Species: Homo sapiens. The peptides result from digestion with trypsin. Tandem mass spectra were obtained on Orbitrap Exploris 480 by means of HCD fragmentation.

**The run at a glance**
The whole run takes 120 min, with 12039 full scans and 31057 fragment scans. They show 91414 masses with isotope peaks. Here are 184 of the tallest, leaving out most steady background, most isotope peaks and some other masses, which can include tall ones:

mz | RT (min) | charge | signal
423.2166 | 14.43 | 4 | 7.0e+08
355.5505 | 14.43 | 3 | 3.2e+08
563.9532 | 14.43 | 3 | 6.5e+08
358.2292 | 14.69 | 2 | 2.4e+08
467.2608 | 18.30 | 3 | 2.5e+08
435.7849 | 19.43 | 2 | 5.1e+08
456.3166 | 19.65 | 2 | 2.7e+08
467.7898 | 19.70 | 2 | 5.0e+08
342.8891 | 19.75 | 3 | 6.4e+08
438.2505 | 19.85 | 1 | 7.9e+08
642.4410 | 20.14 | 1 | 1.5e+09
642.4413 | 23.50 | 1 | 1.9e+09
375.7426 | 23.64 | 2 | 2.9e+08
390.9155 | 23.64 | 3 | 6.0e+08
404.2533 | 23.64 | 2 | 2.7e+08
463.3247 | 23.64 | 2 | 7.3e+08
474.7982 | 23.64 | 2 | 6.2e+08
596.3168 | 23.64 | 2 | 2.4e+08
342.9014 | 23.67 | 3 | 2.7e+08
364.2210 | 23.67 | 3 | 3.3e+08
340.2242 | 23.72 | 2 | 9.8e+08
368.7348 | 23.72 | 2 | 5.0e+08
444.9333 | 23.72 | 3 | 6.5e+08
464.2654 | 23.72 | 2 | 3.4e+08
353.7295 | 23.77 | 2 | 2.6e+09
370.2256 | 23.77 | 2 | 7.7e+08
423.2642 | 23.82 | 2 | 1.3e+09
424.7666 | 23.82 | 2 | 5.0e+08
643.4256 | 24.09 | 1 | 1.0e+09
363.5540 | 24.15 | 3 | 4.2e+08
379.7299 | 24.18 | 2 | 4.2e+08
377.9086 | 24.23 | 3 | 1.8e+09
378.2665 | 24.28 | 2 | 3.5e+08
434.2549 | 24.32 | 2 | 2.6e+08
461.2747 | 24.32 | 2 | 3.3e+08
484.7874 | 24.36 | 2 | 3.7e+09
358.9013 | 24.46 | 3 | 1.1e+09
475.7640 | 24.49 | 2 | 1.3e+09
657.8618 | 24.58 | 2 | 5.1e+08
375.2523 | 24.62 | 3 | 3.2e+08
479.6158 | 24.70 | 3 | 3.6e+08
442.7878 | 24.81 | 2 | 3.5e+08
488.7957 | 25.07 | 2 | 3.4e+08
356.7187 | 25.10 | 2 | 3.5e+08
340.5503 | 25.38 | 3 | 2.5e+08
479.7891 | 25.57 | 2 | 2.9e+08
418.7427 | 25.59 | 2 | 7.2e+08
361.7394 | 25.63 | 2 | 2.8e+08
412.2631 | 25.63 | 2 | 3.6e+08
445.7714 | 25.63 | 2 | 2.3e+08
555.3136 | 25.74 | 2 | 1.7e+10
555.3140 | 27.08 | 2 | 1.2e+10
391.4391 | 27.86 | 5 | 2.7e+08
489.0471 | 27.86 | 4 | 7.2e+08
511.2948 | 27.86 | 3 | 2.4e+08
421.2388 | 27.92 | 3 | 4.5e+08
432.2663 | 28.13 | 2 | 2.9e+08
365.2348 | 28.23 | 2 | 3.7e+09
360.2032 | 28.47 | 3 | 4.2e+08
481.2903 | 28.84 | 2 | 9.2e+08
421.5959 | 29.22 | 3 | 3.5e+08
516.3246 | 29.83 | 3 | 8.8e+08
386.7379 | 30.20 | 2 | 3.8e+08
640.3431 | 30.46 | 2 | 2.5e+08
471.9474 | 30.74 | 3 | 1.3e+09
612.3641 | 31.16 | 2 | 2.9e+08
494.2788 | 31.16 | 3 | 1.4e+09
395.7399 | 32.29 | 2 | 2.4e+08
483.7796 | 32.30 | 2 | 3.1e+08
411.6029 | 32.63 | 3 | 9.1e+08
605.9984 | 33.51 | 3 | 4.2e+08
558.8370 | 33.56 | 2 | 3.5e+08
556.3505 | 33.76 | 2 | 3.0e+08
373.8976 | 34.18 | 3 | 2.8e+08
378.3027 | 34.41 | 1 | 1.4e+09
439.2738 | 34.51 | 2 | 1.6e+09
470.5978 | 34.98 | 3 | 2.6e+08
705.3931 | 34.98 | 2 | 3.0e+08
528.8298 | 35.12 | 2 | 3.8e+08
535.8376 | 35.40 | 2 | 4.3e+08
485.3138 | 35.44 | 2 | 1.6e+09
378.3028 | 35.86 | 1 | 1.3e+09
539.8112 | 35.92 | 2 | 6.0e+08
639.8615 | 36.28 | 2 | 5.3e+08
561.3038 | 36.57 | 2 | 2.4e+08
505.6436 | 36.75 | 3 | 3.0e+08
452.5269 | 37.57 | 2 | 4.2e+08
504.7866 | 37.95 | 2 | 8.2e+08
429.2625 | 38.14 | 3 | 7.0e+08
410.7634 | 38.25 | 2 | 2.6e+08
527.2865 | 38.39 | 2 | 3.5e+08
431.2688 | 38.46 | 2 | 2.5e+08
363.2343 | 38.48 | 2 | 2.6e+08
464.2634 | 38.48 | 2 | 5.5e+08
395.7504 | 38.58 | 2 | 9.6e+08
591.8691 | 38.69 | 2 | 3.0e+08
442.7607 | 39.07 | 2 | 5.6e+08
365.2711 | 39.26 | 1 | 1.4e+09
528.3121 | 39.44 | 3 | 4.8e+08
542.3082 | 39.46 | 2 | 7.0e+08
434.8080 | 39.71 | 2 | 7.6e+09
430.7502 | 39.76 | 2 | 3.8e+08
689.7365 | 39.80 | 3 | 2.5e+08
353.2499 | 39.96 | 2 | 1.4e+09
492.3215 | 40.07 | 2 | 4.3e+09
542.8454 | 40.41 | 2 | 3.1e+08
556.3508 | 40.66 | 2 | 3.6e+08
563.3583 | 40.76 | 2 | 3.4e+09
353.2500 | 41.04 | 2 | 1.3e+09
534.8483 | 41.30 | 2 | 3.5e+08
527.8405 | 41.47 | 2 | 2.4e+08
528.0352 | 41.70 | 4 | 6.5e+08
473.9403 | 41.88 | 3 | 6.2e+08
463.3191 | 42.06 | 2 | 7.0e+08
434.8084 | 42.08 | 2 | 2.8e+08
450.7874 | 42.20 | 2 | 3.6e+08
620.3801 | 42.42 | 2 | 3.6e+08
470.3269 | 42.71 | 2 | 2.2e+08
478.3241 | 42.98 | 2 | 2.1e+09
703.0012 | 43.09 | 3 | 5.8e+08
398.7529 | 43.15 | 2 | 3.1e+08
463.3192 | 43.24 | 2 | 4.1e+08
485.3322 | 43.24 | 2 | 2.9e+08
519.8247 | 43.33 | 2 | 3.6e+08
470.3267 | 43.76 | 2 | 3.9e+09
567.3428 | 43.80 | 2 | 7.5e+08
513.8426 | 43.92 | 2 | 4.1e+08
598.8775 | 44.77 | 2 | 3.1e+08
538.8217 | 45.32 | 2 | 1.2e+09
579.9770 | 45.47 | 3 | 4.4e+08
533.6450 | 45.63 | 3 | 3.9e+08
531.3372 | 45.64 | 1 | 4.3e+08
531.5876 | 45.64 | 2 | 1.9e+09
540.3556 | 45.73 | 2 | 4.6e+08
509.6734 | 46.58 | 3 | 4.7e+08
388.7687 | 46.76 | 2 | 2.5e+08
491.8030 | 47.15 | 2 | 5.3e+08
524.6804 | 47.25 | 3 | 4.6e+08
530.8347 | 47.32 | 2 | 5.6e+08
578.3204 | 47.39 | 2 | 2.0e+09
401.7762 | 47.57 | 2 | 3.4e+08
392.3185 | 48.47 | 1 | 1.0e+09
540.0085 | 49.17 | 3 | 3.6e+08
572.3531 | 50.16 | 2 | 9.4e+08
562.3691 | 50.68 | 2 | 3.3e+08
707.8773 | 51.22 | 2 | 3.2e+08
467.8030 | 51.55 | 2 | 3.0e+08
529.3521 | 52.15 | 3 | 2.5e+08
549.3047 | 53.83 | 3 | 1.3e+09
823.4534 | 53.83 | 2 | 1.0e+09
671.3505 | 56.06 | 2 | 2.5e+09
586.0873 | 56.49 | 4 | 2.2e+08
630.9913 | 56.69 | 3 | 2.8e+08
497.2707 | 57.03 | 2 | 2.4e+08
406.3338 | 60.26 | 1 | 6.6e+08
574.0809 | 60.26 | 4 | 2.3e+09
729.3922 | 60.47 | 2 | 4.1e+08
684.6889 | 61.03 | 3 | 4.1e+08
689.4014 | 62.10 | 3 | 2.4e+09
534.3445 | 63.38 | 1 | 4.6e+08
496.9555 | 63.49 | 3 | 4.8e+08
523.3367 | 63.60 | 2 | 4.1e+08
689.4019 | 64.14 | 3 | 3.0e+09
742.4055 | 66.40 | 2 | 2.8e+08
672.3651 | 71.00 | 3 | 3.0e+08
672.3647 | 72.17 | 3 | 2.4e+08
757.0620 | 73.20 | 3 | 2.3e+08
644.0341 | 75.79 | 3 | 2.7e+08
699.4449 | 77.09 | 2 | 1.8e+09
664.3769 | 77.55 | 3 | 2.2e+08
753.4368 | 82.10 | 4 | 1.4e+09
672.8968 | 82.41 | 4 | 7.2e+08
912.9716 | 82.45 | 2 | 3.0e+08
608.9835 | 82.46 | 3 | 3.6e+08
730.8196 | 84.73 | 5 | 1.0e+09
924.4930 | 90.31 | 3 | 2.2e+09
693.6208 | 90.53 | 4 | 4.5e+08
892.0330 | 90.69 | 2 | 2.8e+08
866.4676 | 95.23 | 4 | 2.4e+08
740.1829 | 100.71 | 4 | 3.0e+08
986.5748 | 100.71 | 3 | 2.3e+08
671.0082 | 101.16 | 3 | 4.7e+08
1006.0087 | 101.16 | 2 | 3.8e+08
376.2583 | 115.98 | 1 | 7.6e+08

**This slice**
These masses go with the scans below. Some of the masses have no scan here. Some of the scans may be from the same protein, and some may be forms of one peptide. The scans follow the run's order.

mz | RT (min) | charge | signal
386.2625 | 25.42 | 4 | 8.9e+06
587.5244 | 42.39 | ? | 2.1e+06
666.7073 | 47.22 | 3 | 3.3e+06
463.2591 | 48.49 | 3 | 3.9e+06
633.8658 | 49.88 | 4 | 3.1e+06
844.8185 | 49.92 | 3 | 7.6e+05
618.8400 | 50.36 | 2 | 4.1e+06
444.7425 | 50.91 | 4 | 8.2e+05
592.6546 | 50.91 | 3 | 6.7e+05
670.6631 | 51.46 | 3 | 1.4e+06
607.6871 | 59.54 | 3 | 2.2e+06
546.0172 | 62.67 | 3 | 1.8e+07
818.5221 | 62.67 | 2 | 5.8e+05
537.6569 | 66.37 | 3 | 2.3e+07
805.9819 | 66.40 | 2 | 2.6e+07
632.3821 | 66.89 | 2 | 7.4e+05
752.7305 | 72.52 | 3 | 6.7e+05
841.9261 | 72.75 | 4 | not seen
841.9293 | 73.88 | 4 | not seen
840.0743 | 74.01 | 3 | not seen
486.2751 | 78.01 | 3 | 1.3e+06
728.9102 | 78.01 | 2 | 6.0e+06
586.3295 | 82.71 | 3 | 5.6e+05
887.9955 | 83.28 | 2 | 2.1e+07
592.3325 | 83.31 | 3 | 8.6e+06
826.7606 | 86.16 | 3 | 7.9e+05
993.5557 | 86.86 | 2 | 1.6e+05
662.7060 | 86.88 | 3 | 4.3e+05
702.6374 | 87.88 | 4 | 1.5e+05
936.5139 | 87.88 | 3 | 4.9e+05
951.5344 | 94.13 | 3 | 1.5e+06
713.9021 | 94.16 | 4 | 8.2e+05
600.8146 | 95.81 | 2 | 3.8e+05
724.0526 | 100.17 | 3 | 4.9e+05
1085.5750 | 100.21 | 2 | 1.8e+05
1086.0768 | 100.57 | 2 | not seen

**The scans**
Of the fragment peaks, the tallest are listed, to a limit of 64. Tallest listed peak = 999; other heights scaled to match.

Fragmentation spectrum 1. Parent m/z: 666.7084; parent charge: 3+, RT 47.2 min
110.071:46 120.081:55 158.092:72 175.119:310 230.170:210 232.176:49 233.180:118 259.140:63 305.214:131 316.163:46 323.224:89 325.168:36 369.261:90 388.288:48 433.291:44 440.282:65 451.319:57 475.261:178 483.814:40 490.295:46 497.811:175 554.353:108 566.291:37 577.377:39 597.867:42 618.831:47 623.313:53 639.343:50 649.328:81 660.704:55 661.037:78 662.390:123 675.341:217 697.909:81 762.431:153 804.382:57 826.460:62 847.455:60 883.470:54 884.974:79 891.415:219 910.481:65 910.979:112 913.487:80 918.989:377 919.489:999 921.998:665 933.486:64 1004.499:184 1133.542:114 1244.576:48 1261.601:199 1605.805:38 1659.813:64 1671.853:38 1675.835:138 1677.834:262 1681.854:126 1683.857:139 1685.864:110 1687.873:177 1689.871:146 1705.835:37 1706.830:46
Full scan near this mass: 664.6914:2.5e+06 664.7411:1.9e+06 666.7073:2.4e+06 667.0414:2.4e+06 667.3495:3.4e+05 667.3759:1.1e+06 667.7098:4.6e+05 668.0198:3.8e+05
Matches:
* [+304.2071]-K[+304.2071]QELSEAEQATR [0.99]
Fragment matches:
ion	m/z
y1-NH3+	158.092
y1+	175.119
y2-NH3+	259.140
intact tag	305.214
b1++	369.261
b2++	433.291
y4+	475.261
b3++	497.811
b4++	554.353
b5++	597.867
parent-H2O+++	660.704
parent-NH3+++	661.037
b6++	662.390
y6+	675.341
b7++	697.909
b8++	762.431
y7+	804.382
b9++	826.460
y8+	891.415
y9+	1004.499
y10+	1133.542
y11-NH3+	1244.576
y11+	1261.601

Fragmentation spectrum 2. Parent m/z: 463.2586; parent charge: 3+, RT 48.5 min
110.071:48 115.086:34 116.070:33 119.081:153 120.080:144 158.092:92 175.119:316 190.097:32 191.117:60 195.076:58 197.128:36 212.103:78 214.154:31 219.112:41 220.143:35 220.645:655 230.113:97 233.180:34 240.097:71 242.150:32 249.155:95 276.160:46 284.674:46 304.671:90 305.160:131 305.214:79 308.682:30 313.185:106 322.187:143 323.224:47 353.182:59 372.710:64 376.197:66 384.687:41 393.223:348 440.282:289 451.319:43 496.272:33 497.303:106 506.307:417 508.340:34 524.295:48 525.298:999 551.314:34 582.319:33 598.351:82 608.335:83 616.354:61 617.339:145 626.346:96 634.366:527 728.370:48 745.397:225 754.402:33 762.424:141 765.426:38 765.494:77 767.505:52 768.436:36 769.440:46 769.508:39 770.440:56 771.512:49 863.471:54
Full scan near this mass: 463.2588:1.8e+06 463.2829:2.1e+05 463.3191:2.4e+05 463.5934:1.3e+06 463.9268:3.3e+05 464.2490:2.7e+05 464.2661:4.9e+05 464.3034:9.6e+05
Matches:
* [+304.2071]-GYTQQLAFR [0.99]
Fragment matches:
ion	m/z
F immonium	120.080
y1-NH3+	158.092
y1+	175.119
internal AF-CO	191.117
internal TQ-H2O	212.103
internal QL-CO	214.154
internal AF	219.112
internal TQ	230.113
internal QL	242.150
y2-NH3+	305.160
intact tag	305.214
internal QLA	313.185
y2+	322.187
y3-NH3+	376.197
y3+	393.223
a2+	497.303
y4+	506.307
b2+	525.298
a3+	598.351
b3-H2O+	608.335
y5-NH3+	617.339
b3+	626.346
y5+	634.366
y6-NH3+	745.397
b4+	754.402
y6+	762.424
y7+	863.471

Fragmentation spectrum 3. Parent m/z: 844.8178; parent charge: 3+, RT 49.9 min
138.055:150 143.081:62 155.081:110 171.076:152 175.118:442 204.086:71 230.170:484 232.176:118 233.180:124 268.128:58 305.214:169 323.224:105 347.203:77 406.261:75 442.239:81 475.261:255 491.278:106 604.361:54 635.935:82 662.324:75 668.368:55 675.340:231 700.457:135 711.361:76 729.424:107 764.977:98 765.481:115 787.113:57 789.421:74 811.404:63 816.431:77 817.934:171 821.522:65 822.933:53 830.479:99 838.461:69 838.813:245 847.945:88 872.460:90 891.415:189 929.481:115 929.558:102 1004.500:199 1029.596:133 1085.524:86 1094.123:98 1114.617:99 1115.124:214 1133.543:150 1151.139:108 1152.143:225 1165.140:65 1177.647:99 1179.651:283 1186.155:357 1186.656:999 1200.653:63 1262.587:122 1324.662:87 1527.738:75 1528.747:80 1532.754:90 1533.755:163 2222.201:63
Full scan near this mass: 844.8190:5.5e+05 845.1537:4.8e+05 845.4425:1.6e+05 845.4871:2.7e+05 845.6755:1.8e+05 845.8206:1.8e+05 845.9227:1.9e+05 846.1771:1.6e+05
Against scan 1, the neutral mass is about 534.33 Da heavier. The peaks in common include scan 1's y1+, y4+, y6+, y8+, y9+ and y10+. Shifted by that mass, divided by the ion's charge: that scan's b2++ to 700.457 (b4++ here), b3++ to 764.977 (b5++ here), b4++ to 821.522 (b6++ here), b6++ to 929.558 (b8++ here), b8++ to 1029.596 (b10++ here).
Matches:
* [+304.2071]-TK[+304.2071]K[+304.2071]Q[+0.9840]ELSEAEQATR [0.99]
Fragment matches:
ion	m/z
y1+	175.118
intact tag	305.214
y3+	347.203
b1+	406.261
y4+	475.261
b3++	635.935
y6+	675.340
b4++	700.457
b5++	764.977
b5++ iso1	765.481
b6++	821.522
parent-H2O+++	838.813
y12++	847.945
y8+	891.415
b8++	929.558
y9+	1004.500
b10++	1029.596
y10+	1133.543
y11+	1262.587

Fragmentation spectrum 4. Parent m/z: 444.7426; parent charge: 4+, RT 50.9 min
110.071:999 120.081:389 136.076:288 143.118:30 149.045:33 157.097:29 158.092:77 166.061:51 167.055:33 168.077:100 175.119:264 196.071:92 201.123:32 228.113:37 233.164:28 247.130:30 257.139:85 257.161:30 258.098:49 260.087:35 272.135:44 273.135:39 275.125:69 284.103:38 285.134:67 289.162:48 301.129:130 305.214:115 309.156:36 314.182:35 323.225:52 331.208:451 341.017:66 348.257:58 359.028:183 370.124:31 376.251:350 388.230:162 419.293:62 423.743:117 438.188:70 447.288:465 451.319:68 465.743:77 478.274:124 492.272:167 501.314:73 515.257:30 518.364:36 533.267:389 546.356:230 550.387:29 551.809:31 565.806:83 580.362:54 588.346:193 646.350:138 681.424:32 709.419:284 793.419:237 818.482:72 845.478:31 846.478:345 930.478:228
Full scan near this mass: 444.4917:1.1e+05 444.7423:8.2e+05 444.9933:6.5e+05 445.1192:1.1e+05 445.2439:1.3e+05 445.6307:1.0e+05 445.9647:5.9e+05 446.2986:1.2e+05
Matches:
* [+304.2071]-AAVYHHFISDGVR [0.99]
Fragment matches:
ion	m/z
H immonium	110.071
F immonium	120.081
Y immonium	136.076
internal GV	157.097
y1-NH3+	158.092
y1+	175.119
internal IS	201.123
internal HH-CO	247.130
internal HF-CO	257.139
y2-NH3+	257.161
internal SDG	260.087
internal YH-CO	273.135
internal HH	275.125
internal HF	285.134
internal YH	301.129
intact tag	305.214
y3-NH3+	314.182
y3+	331.208
a1+	348.257
b1+	376.251
a2+	419.293
b5++	423.743
internal YHH	438.188
b2+	447.288
y8++	465.743
b6++	492.272
y5-H2O+	515.257
a3+	518.364
y5+	533.267
b3+	546.356
b7++	565.806
y6+	646.350
a4+	681.424
b4+	709.419
y7+	793.419
a5+	818.482
b5+	846.478
y8+	930.478

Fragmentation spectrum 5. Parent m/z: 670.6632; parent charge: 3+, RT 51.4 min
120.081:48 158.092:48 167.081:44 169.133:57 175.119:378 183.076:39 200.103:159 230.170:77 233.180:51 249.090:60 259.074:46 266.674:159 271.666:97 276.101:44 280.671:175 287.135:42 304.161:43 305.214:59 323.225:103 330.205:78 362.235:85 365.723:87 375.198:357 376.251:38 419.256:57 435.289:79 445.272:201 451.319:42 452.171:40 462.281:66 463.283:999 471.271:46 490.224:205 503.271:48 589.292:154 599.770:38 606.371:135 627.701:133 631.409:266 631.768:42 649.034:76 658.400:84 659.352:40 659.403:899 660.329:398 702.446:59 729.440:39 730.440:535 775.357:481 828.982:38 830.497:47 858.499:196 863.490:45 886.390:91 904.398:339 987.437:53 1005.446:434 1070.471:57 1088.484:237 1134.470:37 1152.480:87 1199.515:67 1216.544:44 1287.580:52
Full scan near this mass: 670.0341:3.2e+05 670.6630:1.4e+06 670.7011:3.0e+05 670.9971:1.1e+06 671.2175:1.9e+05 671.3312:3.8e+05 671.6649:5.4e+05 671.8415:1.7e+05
Matches:
* [+304.2071]-GTPVAQM[+15.9949]TEDAVDAER [0.99]
Fragment matches:
ion	m/z
y1-NH3+	158.092
y1+	175.119
internal AQ	200.103
internal M[+15.9949]T	249.090
internal QM[+15.9949]	276.101
y2-NH3+	287.135
y2+	304.161
intact tag	305.214
b1+	362.235
y3+	375.198
a2+	435.289
b2-H2O+	445.272
b2+	463.283
y4+	490.224
y5+	589.292
a4+	631.409
y11-H2O++	631.768
b4+	659.403
y6+	660.329
a5+	702.446
b5+	730.440
y7+	775.357
b6+	858.499
y8-H2O+	886.390
y8+	904.398
y9-H2O+	987.437
y9+	1005.446
y10-CH4SO+	1088.484
y10-H2O+	1134.470
y10+	1152.480
y11-CH4SO+	1216.544
y12-CH4SO+	1287.580

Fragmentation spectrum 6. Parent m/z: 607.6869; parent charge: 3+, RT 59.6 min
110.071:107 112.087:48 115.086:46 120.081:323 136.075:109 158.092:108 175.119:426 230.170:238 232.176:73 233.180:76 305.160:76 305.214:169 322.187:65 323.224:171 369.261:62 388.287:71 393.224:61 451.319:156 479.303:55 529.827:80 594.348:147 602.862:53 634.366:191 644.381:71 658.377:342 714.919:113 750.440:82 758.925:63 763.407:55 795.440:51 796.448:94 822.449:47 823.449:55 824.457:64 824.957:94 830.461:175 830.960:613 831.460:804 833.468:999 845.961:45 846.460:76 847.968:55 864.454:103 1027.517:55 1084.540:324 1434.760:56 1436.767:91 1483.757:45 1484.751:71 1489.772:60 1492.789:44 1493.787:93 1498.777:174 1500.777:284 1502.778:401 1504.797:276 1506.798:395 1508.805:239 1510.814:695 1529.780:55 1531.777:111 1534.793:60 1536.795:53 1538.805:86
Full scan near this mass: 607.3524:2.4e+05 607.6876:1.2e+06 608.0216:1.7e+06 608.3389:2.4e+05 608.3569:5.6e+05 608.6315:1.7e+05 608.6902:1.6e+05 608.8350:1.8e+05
Relative to scan 2, this peptide measures about 433.28 Da heavier. Shared peaks include scan 2's y1+, y2+, y3+ and y5+.
Matches:
* [+304.2071]-K[+304.2071]GYTQ[+0.9840]QLAFR [0.99]
Fragment matches:
ion	m/z
R-NH3 immonium	112.087
F immonium	120.081
Y immonium	136.075
y1-NH3+	158.092
y1+	175.119
y2-NH3+	305.160
intact tag	305.214
y2+	322.187
b1++	369.261
y3+	393.224
b3++	479.303
b4++	529.827
b5++	594.348
y5+	634.366
b6++	658.377
b7++	714.919
b8++	750.440
y6+	763.407
y7+	864.454
y8+	1027.517
y9+	1084.540

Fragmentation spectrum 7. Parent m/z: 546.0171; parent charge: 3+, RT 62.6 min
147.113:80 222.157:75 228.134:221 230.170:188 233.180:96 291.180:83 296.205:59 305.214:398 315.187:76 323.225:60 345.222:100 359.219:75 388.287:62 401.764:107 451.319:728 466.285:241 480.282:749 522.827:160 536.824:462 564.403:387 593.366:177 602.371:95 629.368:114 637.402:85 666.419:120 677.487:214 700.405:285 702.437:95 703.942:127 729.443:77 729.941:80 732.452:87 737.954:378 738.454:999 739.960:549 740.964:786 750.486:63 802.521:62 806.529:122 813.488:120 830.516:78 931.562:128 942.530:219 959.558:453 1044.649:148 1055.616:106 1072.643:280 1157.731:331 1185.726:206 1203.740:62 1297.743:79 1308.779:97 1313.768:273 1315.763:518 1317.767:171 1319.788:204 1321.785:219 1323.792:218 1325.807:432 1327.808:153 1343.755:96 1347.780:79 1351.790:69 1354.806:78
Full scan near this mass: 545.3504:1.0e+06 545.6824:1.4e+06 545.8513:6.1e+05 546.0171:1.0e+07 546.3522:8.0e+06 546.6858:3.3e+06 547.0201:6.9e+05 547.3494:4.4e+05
Matches:
* [+304.2071]-RQGALELIK[+304.2071] [0.99]
Fragment matches:
ion	m/z
intact tag	305.214
b3-NH3++	315.187
b4++	359.219
y1+	451.319
b6++	480.282
b7++	536.824
y2+	564.403
b8++	593.366
b3-NH3+	629.368
y3+	677.487
b4-NH3+	700.405
a5+	802.521
y4+	806.529
b5-NH3+	813.488
b5+	830.516
a6+	931.562
b6-NH3+	942.530
b6+	959.558
a7+	1044.649
b7-NH3+	1055.616
b7+	1072.643
a8+	1157.731
b8+	1185.726

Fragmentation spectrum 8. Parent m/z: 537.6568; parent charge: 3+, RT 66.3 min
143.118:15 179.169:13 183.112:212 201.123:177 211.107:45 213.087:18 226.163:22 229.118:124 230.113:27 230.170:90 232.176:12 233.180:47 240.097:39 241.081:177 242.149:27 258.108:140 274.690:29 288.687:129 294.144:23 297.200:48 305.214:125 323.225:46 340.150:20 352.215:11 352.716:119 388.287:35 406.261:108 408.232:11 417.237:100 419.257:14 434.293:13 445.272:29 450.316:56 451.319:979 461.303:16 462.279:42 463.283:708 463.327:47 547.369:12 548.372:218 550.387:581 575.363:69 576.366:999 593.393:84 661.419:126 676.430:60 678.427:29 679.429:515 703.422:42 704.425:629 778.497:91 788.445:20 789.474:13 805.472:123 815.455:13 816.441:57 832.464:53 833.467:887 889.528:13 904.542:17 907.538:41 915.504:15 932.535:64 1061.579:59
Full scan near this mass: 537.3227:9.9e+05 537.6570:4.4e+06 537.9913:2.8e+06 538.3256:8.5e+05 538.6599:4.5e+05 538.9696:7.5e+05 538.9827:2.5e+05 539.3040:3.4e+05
Matches:
* [+304.2071]-TGLQEVEVK[+304.2071] [0.99]
Fragment matches:
ion	m/z
internal EV-CO	201.123
internal EV-H2O	211.107
y1++	226.163
internal EV	229.118
internal QE-CO	230.113
internal QE-H2O	240.097
internal LQ	242.149
internal QE	258.108
intact tag	305.214
b1+	406.261
y1-NH3+	434.293
b2-H2O+	445.272
y1+	451.319
b2+	463.283
a3+	548.372
y2+	550.387
b3+	576.366
y3-H2O+	661.419
a4+	676.430
y3+	679.429
b4+	704.425
y4+	778.497
a5+	805.472
b5-H2O+	815.455
b5-NH3+	816.441
b5+	833.467
y5-H2O+	889.528
a6+	904.542
y5+	907.538
b6-NH3+	915.504
b6+	932.535
b7+	1061.579

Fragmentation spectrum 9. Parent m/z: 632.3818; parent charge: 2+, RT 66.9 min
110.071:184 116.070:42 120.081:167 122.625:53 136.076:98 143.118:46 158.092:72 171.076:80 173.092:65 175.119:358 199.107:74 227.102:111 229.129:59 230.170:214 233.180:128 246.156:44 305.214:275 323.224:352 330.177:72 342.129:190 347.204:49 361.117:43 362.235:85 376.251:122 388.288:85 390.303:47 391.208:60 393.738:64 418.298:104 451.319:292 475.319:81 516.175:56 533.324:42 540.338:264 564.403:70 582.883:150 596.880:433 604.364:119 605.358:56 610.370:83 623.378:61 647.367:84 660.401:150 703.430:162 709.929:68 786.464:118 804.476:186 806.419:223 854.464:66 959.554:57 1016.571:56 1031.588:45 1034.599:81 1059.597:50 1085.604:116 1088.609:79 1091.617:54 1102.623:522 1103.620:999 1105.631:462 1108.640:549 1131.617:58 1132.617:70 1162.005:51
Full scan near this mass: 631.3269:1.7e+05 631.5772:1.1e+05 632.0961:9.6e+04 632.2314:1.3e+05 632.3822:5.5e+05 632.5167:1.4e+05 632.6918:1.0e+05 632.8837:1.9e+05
Matches:
* [+304.2071]-GLEVTITAR [0.99]
Fragment matches:
ion	m/z
y1-NH3+	158.092
y1+	175.119
y2-NH3+	229.129
y2+	246.156
intact tag	305.214
y3-NH3+	330.177
y3+	347.204
b1+	362.235
b2+	475.319
b3+	604.364
parent-H2O++	623.378
y6+	660.401
b4+	703.430
b5-H2O+	786.464
b5+	804.476

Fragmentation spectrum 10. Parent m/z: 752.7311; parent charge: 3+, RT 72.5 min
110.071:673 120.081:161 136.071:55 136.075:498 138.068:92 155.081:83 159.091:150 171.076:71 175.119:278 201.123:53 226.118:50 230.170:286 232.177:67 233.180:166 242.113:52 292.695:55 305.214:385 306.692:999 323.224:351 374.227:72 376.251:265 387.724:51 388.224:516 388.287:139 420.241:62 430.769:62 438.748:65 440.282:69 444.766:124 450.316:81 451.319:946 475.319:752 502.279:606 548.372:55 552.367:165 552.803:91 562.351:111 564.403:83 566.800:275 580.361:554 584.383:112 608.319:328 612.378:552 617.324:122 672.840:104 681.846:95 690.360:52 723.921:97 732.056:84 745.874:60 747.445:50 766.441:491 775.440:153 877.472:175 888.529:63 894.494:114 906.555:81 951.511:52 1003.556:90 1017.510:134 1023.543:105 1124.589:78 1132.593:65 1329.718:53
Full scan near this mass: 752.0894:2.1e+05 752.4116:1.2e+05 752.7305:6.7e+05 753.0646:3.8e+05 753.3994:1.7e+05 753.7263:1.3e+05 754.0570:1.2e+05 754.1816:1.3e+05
Matches:
* [+304.2071]-AVHYLDETEQWEK[+304.2071] [0.99]
Fragment matches:
ion	m/z
H immonium	110.071
Y immonium	136.075
W immonium	159.091
intact tag	305.214
b3++	306.692
b1+	376.251
b4++	388.224
y4-H2O++	438.748
b5++	444.766
y1+	451.319
b2+	475.319
b6++	502.279
y2-H2O+	562.351
b7++	566.800
y2+	580.361
a3+	584.383
b8-H2O++	608.319
b3+	612.378
b8++	617.324
b9-H2O++	672.840
b9++	681.846
b10++	745.874
a4+	747.445
y3+	766.441
b4+	775.440
y4-NH3+	877.472
b5+	888.529
y4+	894.494
b6+	1003.556
y5+	1023.543
y6+	1124.589
b7+	1132.593

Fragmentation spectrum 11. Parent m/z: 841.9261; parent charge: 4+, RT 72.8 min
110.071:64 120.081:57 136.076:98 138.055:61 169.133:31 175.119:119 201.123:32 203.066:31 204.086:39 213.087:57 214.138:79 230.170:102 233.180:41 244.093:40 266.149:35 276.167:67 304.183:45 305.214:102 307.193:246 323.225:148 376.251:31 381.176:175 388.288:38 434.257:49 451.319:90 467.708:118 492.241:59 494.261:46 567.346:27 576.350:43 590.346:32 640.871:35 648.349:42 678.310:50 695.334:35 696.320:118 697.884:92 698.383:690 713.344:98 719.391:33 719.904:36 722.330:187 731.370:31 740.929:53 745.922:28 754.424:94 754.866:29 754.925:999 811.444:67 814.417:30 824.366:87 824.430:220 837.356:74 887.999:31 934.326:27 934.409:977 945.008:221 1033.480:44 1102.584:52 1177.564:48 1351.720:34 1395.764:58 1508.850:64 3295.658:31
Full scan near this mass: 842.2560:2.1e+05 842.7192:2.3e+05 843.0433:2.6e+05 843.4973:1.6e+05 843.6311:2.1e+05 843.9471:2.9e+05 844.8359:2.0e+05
Matches:
* [+304.2071]-EGVQ[+0.9840]K[+304.2071]EDIPPADLSDQVPDTESETR [0.99]
Fragment matches:
ion	m/z
y1+	175.119
internal LS	201.123
internal SD	203.066
internal PD	213.087
internal DQ	244.093
internal PPA	266.149
y2+	276.167
intact tag	305.214
internal PPAD	381.176
b1+	434.257
y8++	467.708
y4+	492.241
internal PPADL	494.261
b5-H2O++	567.346
b5++	576.350
b3+	590.346
b6++	640.871
b7++	698.383
b4+	719.391
y6+	722.330
b8-H2O++	745.922
b8++	754.925
y7+	837.356
y8+	934.409
b12++	945.008
y9+	1033.480
b15++	1102.584
b7+	1395.764
b8+	1508.850

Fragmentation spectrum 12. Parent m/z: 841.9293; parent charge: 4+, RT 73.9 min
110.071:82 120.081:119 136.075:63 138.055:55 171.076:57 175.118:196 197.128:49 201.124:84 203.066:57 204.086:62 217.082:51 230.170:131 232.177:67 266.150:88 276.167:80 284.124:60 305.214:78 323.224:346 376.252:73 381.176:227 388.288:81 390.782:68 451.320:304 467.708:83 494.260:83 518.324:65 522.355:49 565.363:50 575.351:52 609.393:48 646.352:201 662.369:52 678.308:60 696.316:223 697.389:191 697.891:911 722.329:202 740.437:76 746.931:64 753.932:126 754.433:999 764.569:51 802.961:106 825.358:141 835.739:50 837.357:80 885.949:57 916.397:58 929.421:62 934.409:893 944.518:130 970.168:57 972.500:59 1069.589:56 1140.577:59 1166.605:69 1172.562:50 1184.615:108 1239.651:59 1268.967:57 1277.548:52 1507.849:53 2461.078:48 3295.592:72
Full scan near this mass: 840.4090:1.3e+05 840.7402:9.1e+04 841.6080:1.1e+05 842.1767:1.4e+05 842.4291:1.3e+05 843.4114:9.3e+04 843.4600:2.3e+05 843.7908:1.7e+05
The same precursor as scan 11. A modification may sit on another residue here, which would move the fragments between the two sites. The peaks in common include that scan's y1+, y2+, y6+, y7+, y8+ and y8++.
Matches:
* [+304.2071]-EGVQK[+304.2071]EDIPPADLSDQ[+0.9840]VPDTESETR [0.75]
* [+304.2071]-EGVQK[+304.2071]EDIPPADLSDQVPDTESETR selected as M+1 [0.10]
A deamidated peptide is hard to tell from a heavier isotope of the unmodified one.
Fragment matches, taking the likeliest candidate:
ion	m/z
y1+	175.118
internal VP	197.128
internal LS	201.124
internal SD	203.066
internal DT	217.082
internal PPA	266.150
y2+	276.167
internal PAD	284.124
intact tag	305.214
internal PPAD	381.176
y8++	467.708
internal PPADL	494.260
b7++	697.891
y6+	722.329
b8++	754.433
b9++	802.961
y7+	837.357
y8-H2O+	916.397
y17++	929.421
y8+	934.409
b12++	944.518
b16++	1166.605
y11+	1277.548
b8+	1507.849

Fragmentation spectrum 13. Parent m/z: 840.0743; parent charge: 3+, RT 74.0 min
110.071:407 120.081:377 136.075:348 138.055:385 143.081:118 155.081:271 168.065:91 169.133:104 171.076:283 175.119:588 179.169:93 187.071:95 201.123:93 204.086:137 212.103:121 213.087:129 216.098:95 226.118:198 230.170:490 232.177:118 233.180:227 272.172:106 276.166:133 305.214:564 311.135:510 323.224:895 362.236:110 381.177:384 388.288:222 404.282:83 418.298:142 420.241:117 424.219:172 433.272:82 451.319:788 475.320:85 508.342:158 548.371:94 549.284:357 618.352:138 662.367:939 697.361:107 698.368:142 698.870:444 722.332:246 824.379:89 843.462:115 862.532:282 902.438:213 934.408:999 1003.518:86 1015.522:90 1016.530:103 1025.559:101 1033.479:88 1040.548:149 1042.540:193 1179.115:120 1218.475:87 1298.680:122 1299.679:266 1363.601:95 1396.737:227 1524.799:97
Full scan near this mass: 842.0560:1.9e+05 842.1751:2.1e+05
Against scan 11, the neutral mass is about 846.47 Da lighter. Recurring here: that scan's y1+, y2+, y6+, y8+ and y9+. Moved by the same mass: scan 11's b7+ to 549.284 (b2+ here), b8+ to 662.367 (b3+ here).
Matches:
* [+304.2071]-EDIPPADLSDQVPDTESETR [0.90]
Fragment matches:
ion	m/z
y1+	175.119
y2+	276.166
intact tag	305.214
internal PPAD	381.177
b2+	549.284
b3+	662.367
y6+	722.332
y8+	934.408
y9+	1033.479
b7+	1042.540
y12+	1363.601

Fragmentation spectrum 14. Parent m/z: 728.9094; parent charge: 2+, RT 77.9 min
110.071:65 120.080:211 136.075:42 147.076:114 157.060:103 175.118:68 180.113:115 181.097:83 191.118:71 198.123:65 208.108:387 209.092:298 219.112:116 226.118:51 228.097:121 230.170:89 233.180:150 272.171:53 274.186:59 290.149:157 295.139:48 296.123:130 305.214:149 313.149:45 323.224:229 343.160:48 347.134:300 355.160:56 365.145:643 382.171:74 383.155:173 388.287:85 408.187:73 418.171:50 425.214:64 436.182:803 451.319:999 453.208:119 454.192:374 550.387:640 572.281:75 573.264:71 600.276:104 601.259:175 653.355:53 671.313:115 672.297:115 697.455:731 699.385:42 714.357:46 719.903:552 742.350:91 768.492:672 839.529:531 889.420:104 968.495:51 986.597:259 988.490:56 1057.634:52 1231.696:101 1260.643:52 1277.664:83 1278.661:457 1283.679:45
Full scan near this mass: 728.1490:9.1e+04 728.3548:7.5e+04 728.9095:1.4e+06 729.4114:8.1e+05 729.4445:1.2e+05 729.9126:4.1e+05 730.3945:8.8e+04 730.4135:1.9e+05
Matches:
* QPSSAFAAFVK[+304.2071] [0.99]
Fragment matches:
ion	m/z
F immonium	120.080
internal AF-CO	191.118
a2+	198.123
b2-H2O+	208.108
b2-NH3+	209.092
internal AF	219.112
b2+	226.118
internal AFA	290.149
b3-H2O+	295.139
b3-NH3+	296.123
intact tag	305.214
b3+	313.149
internal PSSA	343.160
b4-H2O+	382.171
b4-NH3+	383.155
y1+	451.319
b5-H2O+	453.208
b5-NH3+	454.192
y2+	550.387
b6-H2O+	600.276
b6-NH3+	601.259
b7-H2O+	671.313
b7-NH3+	672.297
y3+	697.455
parent-H2O++	719.903
b8-H2O+	742.350
y4+	768.492
y5+	839.529
b9-H2O+	889.420
y6+	986.597
b10-H2O+	988.490
y7+	1057.634
y9+	1231.696

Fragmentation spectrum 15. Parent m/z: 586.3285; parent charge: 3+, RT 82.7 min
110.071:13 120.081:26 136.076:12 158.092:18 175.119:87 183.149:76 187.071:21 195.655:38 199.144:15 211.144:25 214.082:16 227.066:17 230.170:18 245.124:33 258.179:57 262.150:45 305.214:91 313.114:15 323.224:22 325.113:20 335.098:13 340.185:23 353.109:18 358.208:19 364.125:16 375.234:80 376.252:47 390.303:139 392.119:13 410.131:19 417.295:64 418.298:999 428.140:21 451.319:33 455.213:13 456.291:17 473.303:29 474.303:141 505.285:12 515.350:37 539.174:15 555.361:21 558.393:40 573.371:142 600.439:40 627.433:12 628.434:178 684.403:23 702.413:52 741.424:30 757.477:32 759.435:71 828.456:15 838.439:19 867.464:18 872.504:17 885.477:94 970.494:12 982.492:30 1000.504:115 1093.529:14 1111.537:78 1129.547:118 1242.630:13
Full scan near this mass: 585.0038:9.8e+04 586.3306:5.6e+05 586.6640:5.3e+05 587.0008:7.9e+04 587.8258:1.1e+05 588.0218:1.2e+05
Matches:
* [+304.2071]-IPIEDGS[-18.0106]GEVVLSR [0.90]
Fragment matches:
ion	m/z
y1-NH3+	158.092
y1+	175.119
internal PI-CO	183.149
internal GE	187.071
internal VV	199.144
internal PI	211.144
y2-NH3+	245.124
y2+	262.150
intact tag	305.214
internal GS[-18.0106]GE	313.114
internal PIE	340.185
y3-NH3+	358.208
y3+	375.234
a1+	390.303
b1+	418.298
internal PIED	455.213
y4-H2O+	456.291
y4+	474.303
b2+	515.350
y5-H2O+	555.361
y5+	573.371
a3+	600.439
b3+	628.434
y6-H2O+	684.403
y6+	702.413
y7-H2O+	741.424
b4+	757.477
y7+	759.435
y8+	828.456
y9-H2O+	867.464
b5+	872.504
y9+	885.477
y10-H2O+	982.492
y10+	1000.504
y11-H2O+	1111.537
y11+	1129.547
y12+	1242.630

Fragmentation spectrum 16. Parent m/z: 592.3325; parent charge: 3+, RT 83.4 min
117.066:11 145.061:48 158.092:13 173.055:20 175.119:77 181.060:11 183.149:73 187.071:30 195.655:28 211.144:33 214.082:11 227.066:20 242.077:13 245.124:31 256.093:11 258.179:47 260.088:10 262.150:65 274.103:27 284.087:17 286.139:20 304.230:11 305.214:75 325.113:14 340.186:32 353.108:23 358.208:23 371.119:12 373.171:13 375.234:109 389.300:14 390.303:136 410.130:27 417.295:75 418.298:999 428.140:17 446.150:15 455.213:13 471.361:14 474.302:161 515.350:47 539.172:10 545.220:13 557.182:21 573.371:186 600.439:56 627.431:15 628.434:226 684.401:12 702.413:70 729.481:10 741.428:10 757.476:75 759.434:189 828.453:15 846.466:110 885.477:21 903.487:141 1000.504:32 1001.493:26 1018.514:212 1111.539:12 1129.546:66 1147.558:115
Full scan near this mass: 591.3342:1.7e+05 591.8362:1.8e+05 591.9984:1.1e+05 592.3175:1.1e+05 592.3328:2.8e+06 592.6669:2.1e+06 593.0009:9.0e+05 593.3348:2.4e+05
Compared with scan 15, the neutral mass is about 18.01 Da heavier. The peaks in common include scan 15's b4+, y1+, y2+, y3+, y4+, y5+, y6+ and y7+. Shifted by that mass: scan 15's y8+ to 846.466, y9+ to 903.487, y10+ to 1018.514, y11+ to 1147.558.
Matches:
* [+304.2071]-IPIEDGSGEVVLSR [0.99]
Fragment matches:
ion	m/z
internal GS-CO	117.066
internal GS	145.061
y1-NH3+	158.092
internal DG	173.055
y1+	175.119
internal PI-CO	183.149
internal GE	187.071
internal PI	211.144
internal DGS-H2O	242.077
y2-NH3+	245.124
internal SGE-H2O	256.093
internal DGS	260.088
y2+	262.150
internal SGE	274.103
internal GEV	286.139
intact tag	305.214
internal PIE	340.186
y3-NH3+	358.208
internal SGEV	373.171
y3+	375.234
a1+	390.303
b1+	418.298
internal PIED	455.213
y4+	474.302
b2+	515.350
y5+	573.371
a3+	600.439
b3+	628.434
y6-H2O+	684.401
y6+	702.413
a4+	729.481
y7-H2O+	741.428
b4+	757.476
y7+	759.434
y8-H2O+	828.453
y8+	846.466
y9-H2O+	885.477
y9+	903.487
y10-H2O+	1000.504
y10-NH3+	1001.493
y10+	1018.514
y11-H2O+	1129.546
y11+	1147.558

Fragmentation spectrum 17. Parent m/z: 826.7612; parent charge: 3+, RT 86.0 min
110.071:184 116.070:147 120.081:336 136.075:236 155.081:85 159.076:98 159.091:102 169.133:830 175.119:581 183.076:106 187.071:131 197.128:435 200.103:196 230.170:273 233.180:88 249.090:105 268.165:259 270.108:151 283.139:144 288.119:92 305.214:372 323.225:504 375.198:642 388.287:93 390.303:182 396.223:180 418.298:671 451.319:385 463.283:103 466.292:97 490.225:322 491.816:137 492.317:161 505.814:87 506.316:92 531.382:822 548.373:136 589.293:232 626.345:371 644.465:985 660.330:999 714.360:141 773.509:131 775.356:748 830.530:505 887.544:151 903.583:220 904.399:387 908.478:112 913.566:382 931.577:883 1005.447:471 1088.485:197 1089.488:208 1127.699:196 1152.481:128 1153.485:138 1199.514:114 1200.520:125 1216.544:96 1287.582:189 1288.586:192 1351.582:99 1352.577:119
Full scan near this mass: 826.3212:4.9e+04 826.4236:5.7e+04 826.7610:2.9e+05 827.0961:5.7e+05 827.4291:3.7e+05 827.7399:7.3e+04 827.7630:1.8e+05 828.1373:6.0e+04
Compared with scan 5, the neutral mass is about 468.29 Da heavier. Recurring here: scan 5's y3+, y4+, y5+, y6+, y7+, y8+, y9+ and y10+. Shifted by that mass: that scan's b1+ to 830.530 (b5+ here), b2+ to 931.577 (b6+ here), b4+ to 1127.699 (b8+ here).
Matches:
* [+304.2071]-ILLQ[+0.9840]GTPVAQM[+15.9949]TEDAVDAER [0.99]
Fragment matches:
ion	m/z
internal GT	159.076
internal PV-CO	169.133
y1+	175.119
internal Q[+0.9840]G	187.071
internal PV	197.128
internal AQ	200.103
internal M[+15.9949]T	249.090
internal PVA	268.165
internal Q[+0.9840]GT-H2O	270.108
internal Q[+0.9840]GT	288.119
intact tag	305.214
y3+	375.198
a1+	390.303
internal PVAQ	396.223
b1+	418.298
y4+	490.225
b2+	531.382
y5+	589.293
b3+	644.465
y6+	660.330
b4+	773.509
y7+	775.356
b5+	830.530
a6+	903.583
y8+	904.399
b6-H2O+	913.566
b6+	931.577
y9+	1005.447
y10-CH4SO+	1088.485
y10-CH4SO+ iso1	1089.488
b8+	1127.699
y10+	1152.481
y10+ iso1	1153.485
y11-CH4SO+	1216.544
y12-CH4SO+	1287.582
y12-CH4SO+ iso1	1288.586
y12+	1351.582
y12+ iso1	1352.577

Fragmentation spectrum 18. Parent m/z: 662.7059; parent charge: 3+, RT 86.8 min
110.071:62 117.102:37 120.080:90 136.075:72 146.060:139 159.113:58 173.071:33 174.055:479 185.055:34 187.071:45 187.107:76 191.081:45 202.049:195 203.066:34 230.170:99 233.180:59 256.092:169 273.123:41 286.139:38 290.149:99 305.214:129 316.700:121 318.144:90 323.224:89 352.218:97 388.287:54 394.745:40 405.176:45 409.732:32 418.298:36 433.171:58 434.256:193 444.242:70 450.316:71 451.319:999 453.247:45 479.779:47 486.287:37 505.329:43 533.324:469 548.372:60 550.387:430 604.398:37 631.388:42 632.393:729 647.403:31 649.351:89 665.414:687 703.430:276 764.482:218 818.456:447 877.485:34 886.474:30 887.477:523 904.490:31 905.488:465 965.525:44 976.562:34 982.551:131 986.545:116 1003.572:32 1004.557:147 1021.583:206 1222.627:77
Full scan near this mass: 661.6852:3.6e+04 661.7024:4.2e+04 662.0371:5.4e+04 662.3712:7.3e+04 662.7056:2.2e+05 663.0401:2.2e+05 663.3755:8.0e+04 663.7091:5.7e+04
Matches:
* [+304.2071]-EVVADSVW[+31.9898]VDVK[+304.2071] [0.90]
Fragment matches:
ion	m/z
internal SV-CO	159.113
internal DS-H2O	185.055
internal AD	187.071
internal SV	187.107
internal DS	203.066
internal VAD	286.139
internal VW[+31.9898]-CO	290.149
intact tag	305.214
internal VW[+31.9898]	318.144
internal SVW[+31.9898]	405.176
internal W[+31.9898]VD	433.171
b1+	434.256
y1+	451.319
a2+	505.329
b2+	533.324
y2+	550.387
a3+	604.398
b3+	632.393
y3-H2O+	647.403
y3+	665.414
b4+	703.430
y4+	764.482
b5+	818.456
b6-H2O+	887.477
b6+	905.488
y5-NH3+	965.525
a7+	976.562
y5+	982.551
b7-H2O+	986.545
b7+	1004.557
b8+	1222.627

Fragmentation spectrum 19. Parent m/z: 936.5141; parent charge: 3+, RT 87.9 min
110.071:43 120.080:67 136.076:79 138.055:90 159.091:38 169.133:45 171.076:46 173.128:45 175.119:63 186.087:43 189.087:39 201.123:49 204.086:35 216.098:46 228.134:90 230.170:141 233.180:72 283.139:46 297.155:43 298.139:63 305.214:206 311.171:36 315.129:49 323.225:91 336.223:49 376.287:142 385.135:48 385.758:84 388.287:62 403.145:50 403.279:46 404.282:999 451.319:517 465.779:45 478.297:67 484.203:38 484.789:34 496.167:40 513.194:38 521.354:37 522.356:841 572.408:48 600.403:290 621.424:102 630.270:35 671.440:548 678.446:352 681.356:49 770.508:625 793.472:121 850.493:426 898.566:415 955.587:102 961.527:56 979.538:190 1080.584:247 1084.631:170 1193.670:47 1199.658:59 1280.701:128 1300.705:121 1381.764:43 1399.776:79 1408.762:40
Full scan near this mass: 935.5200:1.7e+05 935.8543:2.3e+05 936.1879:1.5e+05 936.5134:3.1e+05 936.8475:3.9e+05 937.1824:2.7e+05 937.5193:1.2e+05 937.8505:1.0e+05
Matches:
* [+304.2071]-VPVAVQGEDTVQSLTQ[+0.9840]GDGVAK[+304.2071] [0.99]
Fragment matches:
ion	m/z
internal TV-CO	173.128
internal QG	186.087
internal TV	201.123
internal QS	216.098
internal VQ	228.134
intact tag	305.214
internal QGE	315.129
a1+	376.287
internal GEDT	403.145
b1+	404.282
y1+	451.319
y2+	522.356
a3+	572.408
b3+	600.403
y3+	621.424
b4+	671.440
y4+	678.446
b5+	770.508
y5+	793.472
y6+	850.493
b6+	898.566
b7+	955.587
y7-H2O+	961.527
y7+	979.538
y8+	1080.584
b8+	1084.631
y9+	1193.670
b9+	1199.658
y10+	1280.701
b10+	1300.705
b11-H2O+	1381.764
b11+	1399.776
y11+	1408.762

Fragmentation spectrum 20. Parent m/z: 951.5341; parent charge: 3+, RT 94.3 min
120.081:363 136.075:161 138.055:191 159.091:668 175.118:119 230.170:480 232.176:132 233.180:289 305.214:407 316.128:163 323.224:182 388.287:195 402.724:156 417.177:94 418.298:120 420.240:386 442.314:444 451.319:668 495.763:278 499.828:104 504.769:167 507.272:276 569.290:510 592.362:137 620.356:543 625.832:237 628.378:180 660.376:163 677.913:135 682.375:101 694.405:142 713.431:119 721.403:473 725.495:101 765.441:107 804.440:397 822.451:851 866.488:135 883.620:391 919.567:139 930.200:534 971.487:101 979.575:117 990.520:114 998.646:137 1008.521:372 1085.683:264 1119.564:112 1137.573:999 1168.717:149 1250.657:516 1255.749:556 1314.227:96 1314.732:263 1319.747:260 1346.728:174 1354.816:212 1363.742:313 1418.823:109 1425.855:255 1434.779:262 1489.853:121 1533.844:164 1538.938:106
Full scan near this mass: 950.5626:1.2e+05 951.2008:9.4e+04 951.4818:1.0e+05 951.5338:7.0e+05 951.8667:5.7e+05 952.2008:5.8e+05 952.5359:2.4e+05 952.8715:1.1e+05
Matches:
* [+304.2071]-DSITTWEILAVSM[+15.9949]SDK[+304.2071]K[+304.2071] [0.99]
Fragment matches:
ion	m/z
W immonium	159.091
intact tag	305.214
internal WE	316.128
internal TWE	417.177
b1+	420.240
y2++	442.314
y1+	451.319
y3++	499.828
b2+	507.272
a3+	592.362
b3+	620.356
y6-CH4SO++	628.378
y6++	660.376
b4+	721.403
b5-H2O+	804.440
b5+	822.451
y2+	883.620
parent-CH4SO+++	930.200
b6-H2O+	990.520
y3+	998.646
b6+	1008.521
y4+	1085.683
b7-H2O+	1119.564
b7+	1137.573
y5-CH4SO+	1168.717
b8+	1250.657
y6-CH4SO+	1255.749
y6+	1319.747
y7-CH4SO+	1354.816
b9+	1363.742
y7+	1418.823
y8-CH4SO+	1425.855
b10+	1434.779
y8+	1489.853
b11+	1533.844
y9-CH4SO+	1538.938

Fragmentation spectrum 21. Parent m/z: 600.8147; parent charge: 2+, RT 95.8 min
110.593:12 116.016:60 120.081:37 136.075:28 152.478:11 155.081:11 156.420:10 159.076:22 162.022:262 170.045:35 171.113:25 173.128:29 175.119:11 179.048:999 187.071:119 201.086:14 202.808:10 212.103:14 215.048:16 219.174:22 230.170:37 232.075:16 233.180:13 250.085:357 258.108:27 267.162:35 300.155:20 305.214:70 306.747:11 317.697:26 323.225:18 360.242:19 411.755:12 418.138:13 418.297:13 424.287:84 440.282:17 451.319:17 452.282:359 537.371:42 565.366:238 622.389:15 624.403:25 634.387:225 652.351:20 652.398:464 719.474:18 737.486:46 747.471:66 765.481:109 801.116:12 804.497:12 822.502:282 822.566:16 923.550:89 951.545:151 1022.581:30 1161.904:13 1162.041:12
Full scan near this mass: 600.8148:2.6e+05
Matches:
* [+304.2071]-FISLGEAC[+57.0215] [0.99]
Fragment matches:
ion	m/z
F immonium	120.081
internal GE-CO	159.076
internal LG	171.113
y1+	179.048
internal GE	187.071
internal EA	201.086
y2-H2O+	232.075
y2+	250.085
internal GEA	258.108
internal LGE	300.155
intact tag	305.214
y4-H2O+	418.138
a1+	424.287
b1+	452.282
a2+	537.371
b2+	565.366
a3+	624.403
b3-H2O+	634.387
b3+	652.398
a4+	737.486
b4-H2O+	747.471
b4+	765.481
b5-H2O+	804.497
b5+	822.502
a6+	923.550
b6+	951.545
b7+	1022.581

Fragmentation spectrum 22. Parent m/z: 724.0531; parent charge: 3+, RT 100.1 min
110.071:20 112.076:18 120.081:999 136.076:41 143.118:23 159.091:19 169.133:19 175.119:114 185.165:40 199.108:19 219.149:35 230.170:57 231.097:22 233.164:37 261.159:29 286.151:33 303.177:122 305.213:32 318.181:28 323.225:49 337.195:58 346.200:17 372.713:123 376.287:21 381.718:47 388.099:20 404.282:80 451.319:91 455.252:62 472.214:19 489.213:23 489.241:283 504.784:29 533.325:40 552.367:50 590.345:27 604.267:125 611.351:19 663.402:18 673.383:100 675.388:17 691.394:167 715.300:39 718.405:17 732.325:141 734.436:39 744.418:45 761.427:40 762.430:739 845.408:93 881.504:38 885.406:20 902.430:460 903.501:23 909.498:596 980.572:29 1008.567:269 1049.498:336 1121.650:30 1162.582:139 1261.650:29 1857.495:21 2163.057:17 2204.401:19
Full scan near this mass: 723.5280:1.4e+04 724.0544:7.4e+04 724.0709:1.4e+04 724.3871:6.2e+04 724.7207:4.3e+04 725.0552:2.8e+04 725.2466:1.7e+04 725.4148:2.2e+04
Matches:
* [+304.2071]-VEGTAFVIFGIQDGEQR [0.99]
Fragment matches:
ion	m/z
F immonium	120.081
y1+	175.119
internal IF-CO	233.164
internal IF	261.159
y2-NH3+	286.151
y2+	303.177
intact tag	305.213
internal AFV	318.181
a1+	376.287
b1+	404.282
y4-NH3+	472.214
y4+	489.241
b2+	533.325
b3+	590.345
y5+	604.267
a4+	663.402
b4-H2O+	673.383
b4+	691.394
y6-NH3+	715.300
y6+	732.325
a5+	734.436
b5-H2O+	744.418
b5+	762.430
y7+	845.408
a6+	881.504
y8-NH3+	885.406
y8+	902.430
b6+	909.498
a7+	980.572
b7+	1008.567
y9+	1049.498
b8+	1121.650
y10+	1162.582
y11+	1261.650

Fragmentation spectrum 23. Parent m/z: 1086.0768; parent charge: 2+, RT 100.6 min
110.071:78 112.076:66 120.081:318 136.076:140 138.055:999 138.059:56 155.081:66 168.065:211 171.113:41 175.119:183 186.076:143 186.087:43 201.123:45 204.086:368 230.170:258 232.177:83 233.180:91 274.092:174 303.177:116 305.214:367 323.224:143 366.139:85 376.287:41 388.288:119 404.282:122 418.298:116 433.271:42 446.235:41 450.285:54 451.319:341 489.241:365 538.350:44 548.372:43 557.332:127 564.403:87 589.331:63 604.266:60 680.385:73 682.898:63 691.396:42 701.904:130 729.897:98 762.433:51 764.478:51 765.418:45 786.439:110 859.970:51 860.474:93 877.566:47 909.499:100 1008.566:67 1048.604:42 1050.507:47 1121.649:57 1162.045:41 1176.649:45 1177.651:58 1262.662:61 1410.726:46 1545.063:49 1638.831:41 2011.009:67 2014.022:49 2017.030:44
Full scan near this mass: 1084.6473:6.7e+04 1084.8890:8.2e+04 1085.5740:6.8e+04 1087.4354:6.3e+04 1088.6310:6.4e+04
Matches:
* [+304.2071]-VEGTAFVIFGIQDGEQR selected as M+1 [0.99]
Fragment matches:
ion	m/z
F immonium	120.081
y1+	175.119
y2+	303.177
intact tag	305.214
a1+	376.287
b1+	404.282
y4+	489.241
y5+	604.266
b4+	691.396
b5+	762.433
b6+	909.499
b7+	1008.566
b8+	1121.649

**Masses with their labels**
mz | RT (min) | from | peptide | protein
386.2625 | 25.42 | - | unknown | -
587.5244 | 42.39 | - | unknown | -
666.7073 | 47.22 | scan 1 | [+304.2071]-K[+304.2071]QELSEAEQATR | C3
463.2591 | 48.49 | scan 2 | [+304.2071]-GYTQQLAFR | C3
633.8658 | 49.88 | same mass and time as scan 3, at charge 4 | [+304.2071]-TK[+304.2071]K[+304.2071]Q[+0.9840]ELSEAEQATR | C3
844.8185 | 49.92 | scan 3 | [+304.2071]-TK[+304.2071]K[+304.2071]Q[+0.9840]ELSEAEQATR | C3
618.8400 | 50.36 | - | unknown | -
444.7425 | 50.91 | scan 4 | [+304.2071]-AAVYHHFISDGVR | C3
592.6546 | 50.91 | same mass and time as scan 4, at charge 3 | [+304.2071]-AAVYHHFISDGVR | C3
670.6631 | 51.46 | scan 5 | [+304.2071]-GTPVAQM[+15.9949]TEDAVDAER | C3
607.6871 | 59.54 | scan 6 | [+304.2071]-K[+304.2071]GYTQ[+0.9840]QLAFR | C3
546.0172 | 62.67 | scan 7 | [+304.2071]-RQGALELIK[+304.2071] | C3
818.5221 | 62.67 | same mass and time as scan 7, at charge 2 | [+304.2071]-RQGALELIK[+304.2071] | C3
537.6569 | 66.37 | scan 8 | [+304.2071]-TGLQEVEVK[+304.2071] | C3
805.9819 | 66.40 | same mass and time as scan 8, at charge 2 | [+304.2071]-TGLQEVEVK[+304.2071] | C3
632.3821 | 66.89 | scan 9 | [+304.2071]-GLEVTITAR | C3
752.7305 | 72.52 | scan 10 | [+304.2071]-AVHYLDETEQWEK[+304.2071] | C3
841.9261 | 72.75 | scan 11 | [+304.2071]-EGVQ[+0.9840]K[+304.2071]EDIPPADLSDQVPDTESETR | C3
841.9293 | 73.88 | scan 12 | [+304.2071]-EGVQK[+304.2071]EDIPPADLSDQ[+0.9840]VPDTESETR (uncertain) | C3
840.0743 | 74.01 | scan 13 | [+304.2071]-EDIPPADLSDQVPDTESETR | C3
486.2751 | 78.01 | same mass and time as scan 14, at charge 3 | QPSSAFAAFVK[+304.2071] | C3
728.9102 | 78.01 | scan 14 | QPSSAFAAFVK[+304.2071] | C3
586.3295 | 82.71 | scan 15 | [+304.2071]-IPIEDGS[-18.0106]GEVVLSR | C3
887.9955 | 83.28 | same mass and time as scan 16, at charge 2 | [+304.2071]-IPIEDGSGEVVLSR | C3
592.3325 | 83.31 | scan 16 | [+304.2071]-IPIEDGSGEVVLSR | C3
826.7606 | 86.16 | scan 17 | [+304.2071]-ILLQ[+0.9840]GTPVAQM[+15.9949]TEDAVDAER | C3
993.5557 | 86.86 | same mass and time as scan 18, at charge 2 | [+304.2071]-EVVADSVW[+31.9898]VDVK[+304.2071] | C3
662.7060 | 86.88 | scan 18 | [+304.2071]-EVVADSVW[+31.9898]VDVK[+304.2071] | C3
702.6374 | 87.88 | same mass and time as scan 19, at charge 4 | [+304.2071]-VPVAVQGEDTVQSLTQ[+0.9840]GDGVAK[+304.2071] | C3
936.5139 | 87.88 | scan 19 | [+304.2071]-VPVAVQGEDTVQSLTQ[+0.9840]GDGVAK[+304.2071] | C3
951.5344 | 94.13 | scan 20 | [+304.2071]-DSITTWEILAVSM[+15.9949]SDK[+304.2071]K[+304.2071] | C3
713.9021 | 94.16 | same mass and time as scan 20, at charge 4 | [+304.2071]-DSITTWEILAVSM[+15.9949]SDK[+304.2071]K[+304.2071] | C3
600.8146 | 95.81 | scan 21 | [+304.2071]-FISLGEAC[+57.0215] | C3
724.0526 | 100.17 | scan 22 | [+304.2071]-VEGTAFVIFGIQDGEQR | C3
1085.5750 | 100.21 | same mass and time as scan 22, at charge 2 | [+304.2071]-VEGTAFVIFGIQDGEQR | C3
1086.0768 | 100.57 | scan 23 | [+304.2071]-VEGTAFVIFGIQDGEQR selected as M+1 | C3

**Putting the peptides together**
- Scans 1, 2, 3, 4, 5, 6, 7, 8, 9, 10, 11, 12, 13, 14, 15, 16, 17, 18, 19, 20, 21, 22 and 23: 20 peptides of Complement C3 (C3, P01024). These scans cover residues 250-258, 265-281, 291-304, 387-408, 426-439, 545-556, 713-720, 797-813, 905-926, 955-999, 1024-1036 and 1042-1071 of its 1663 residues.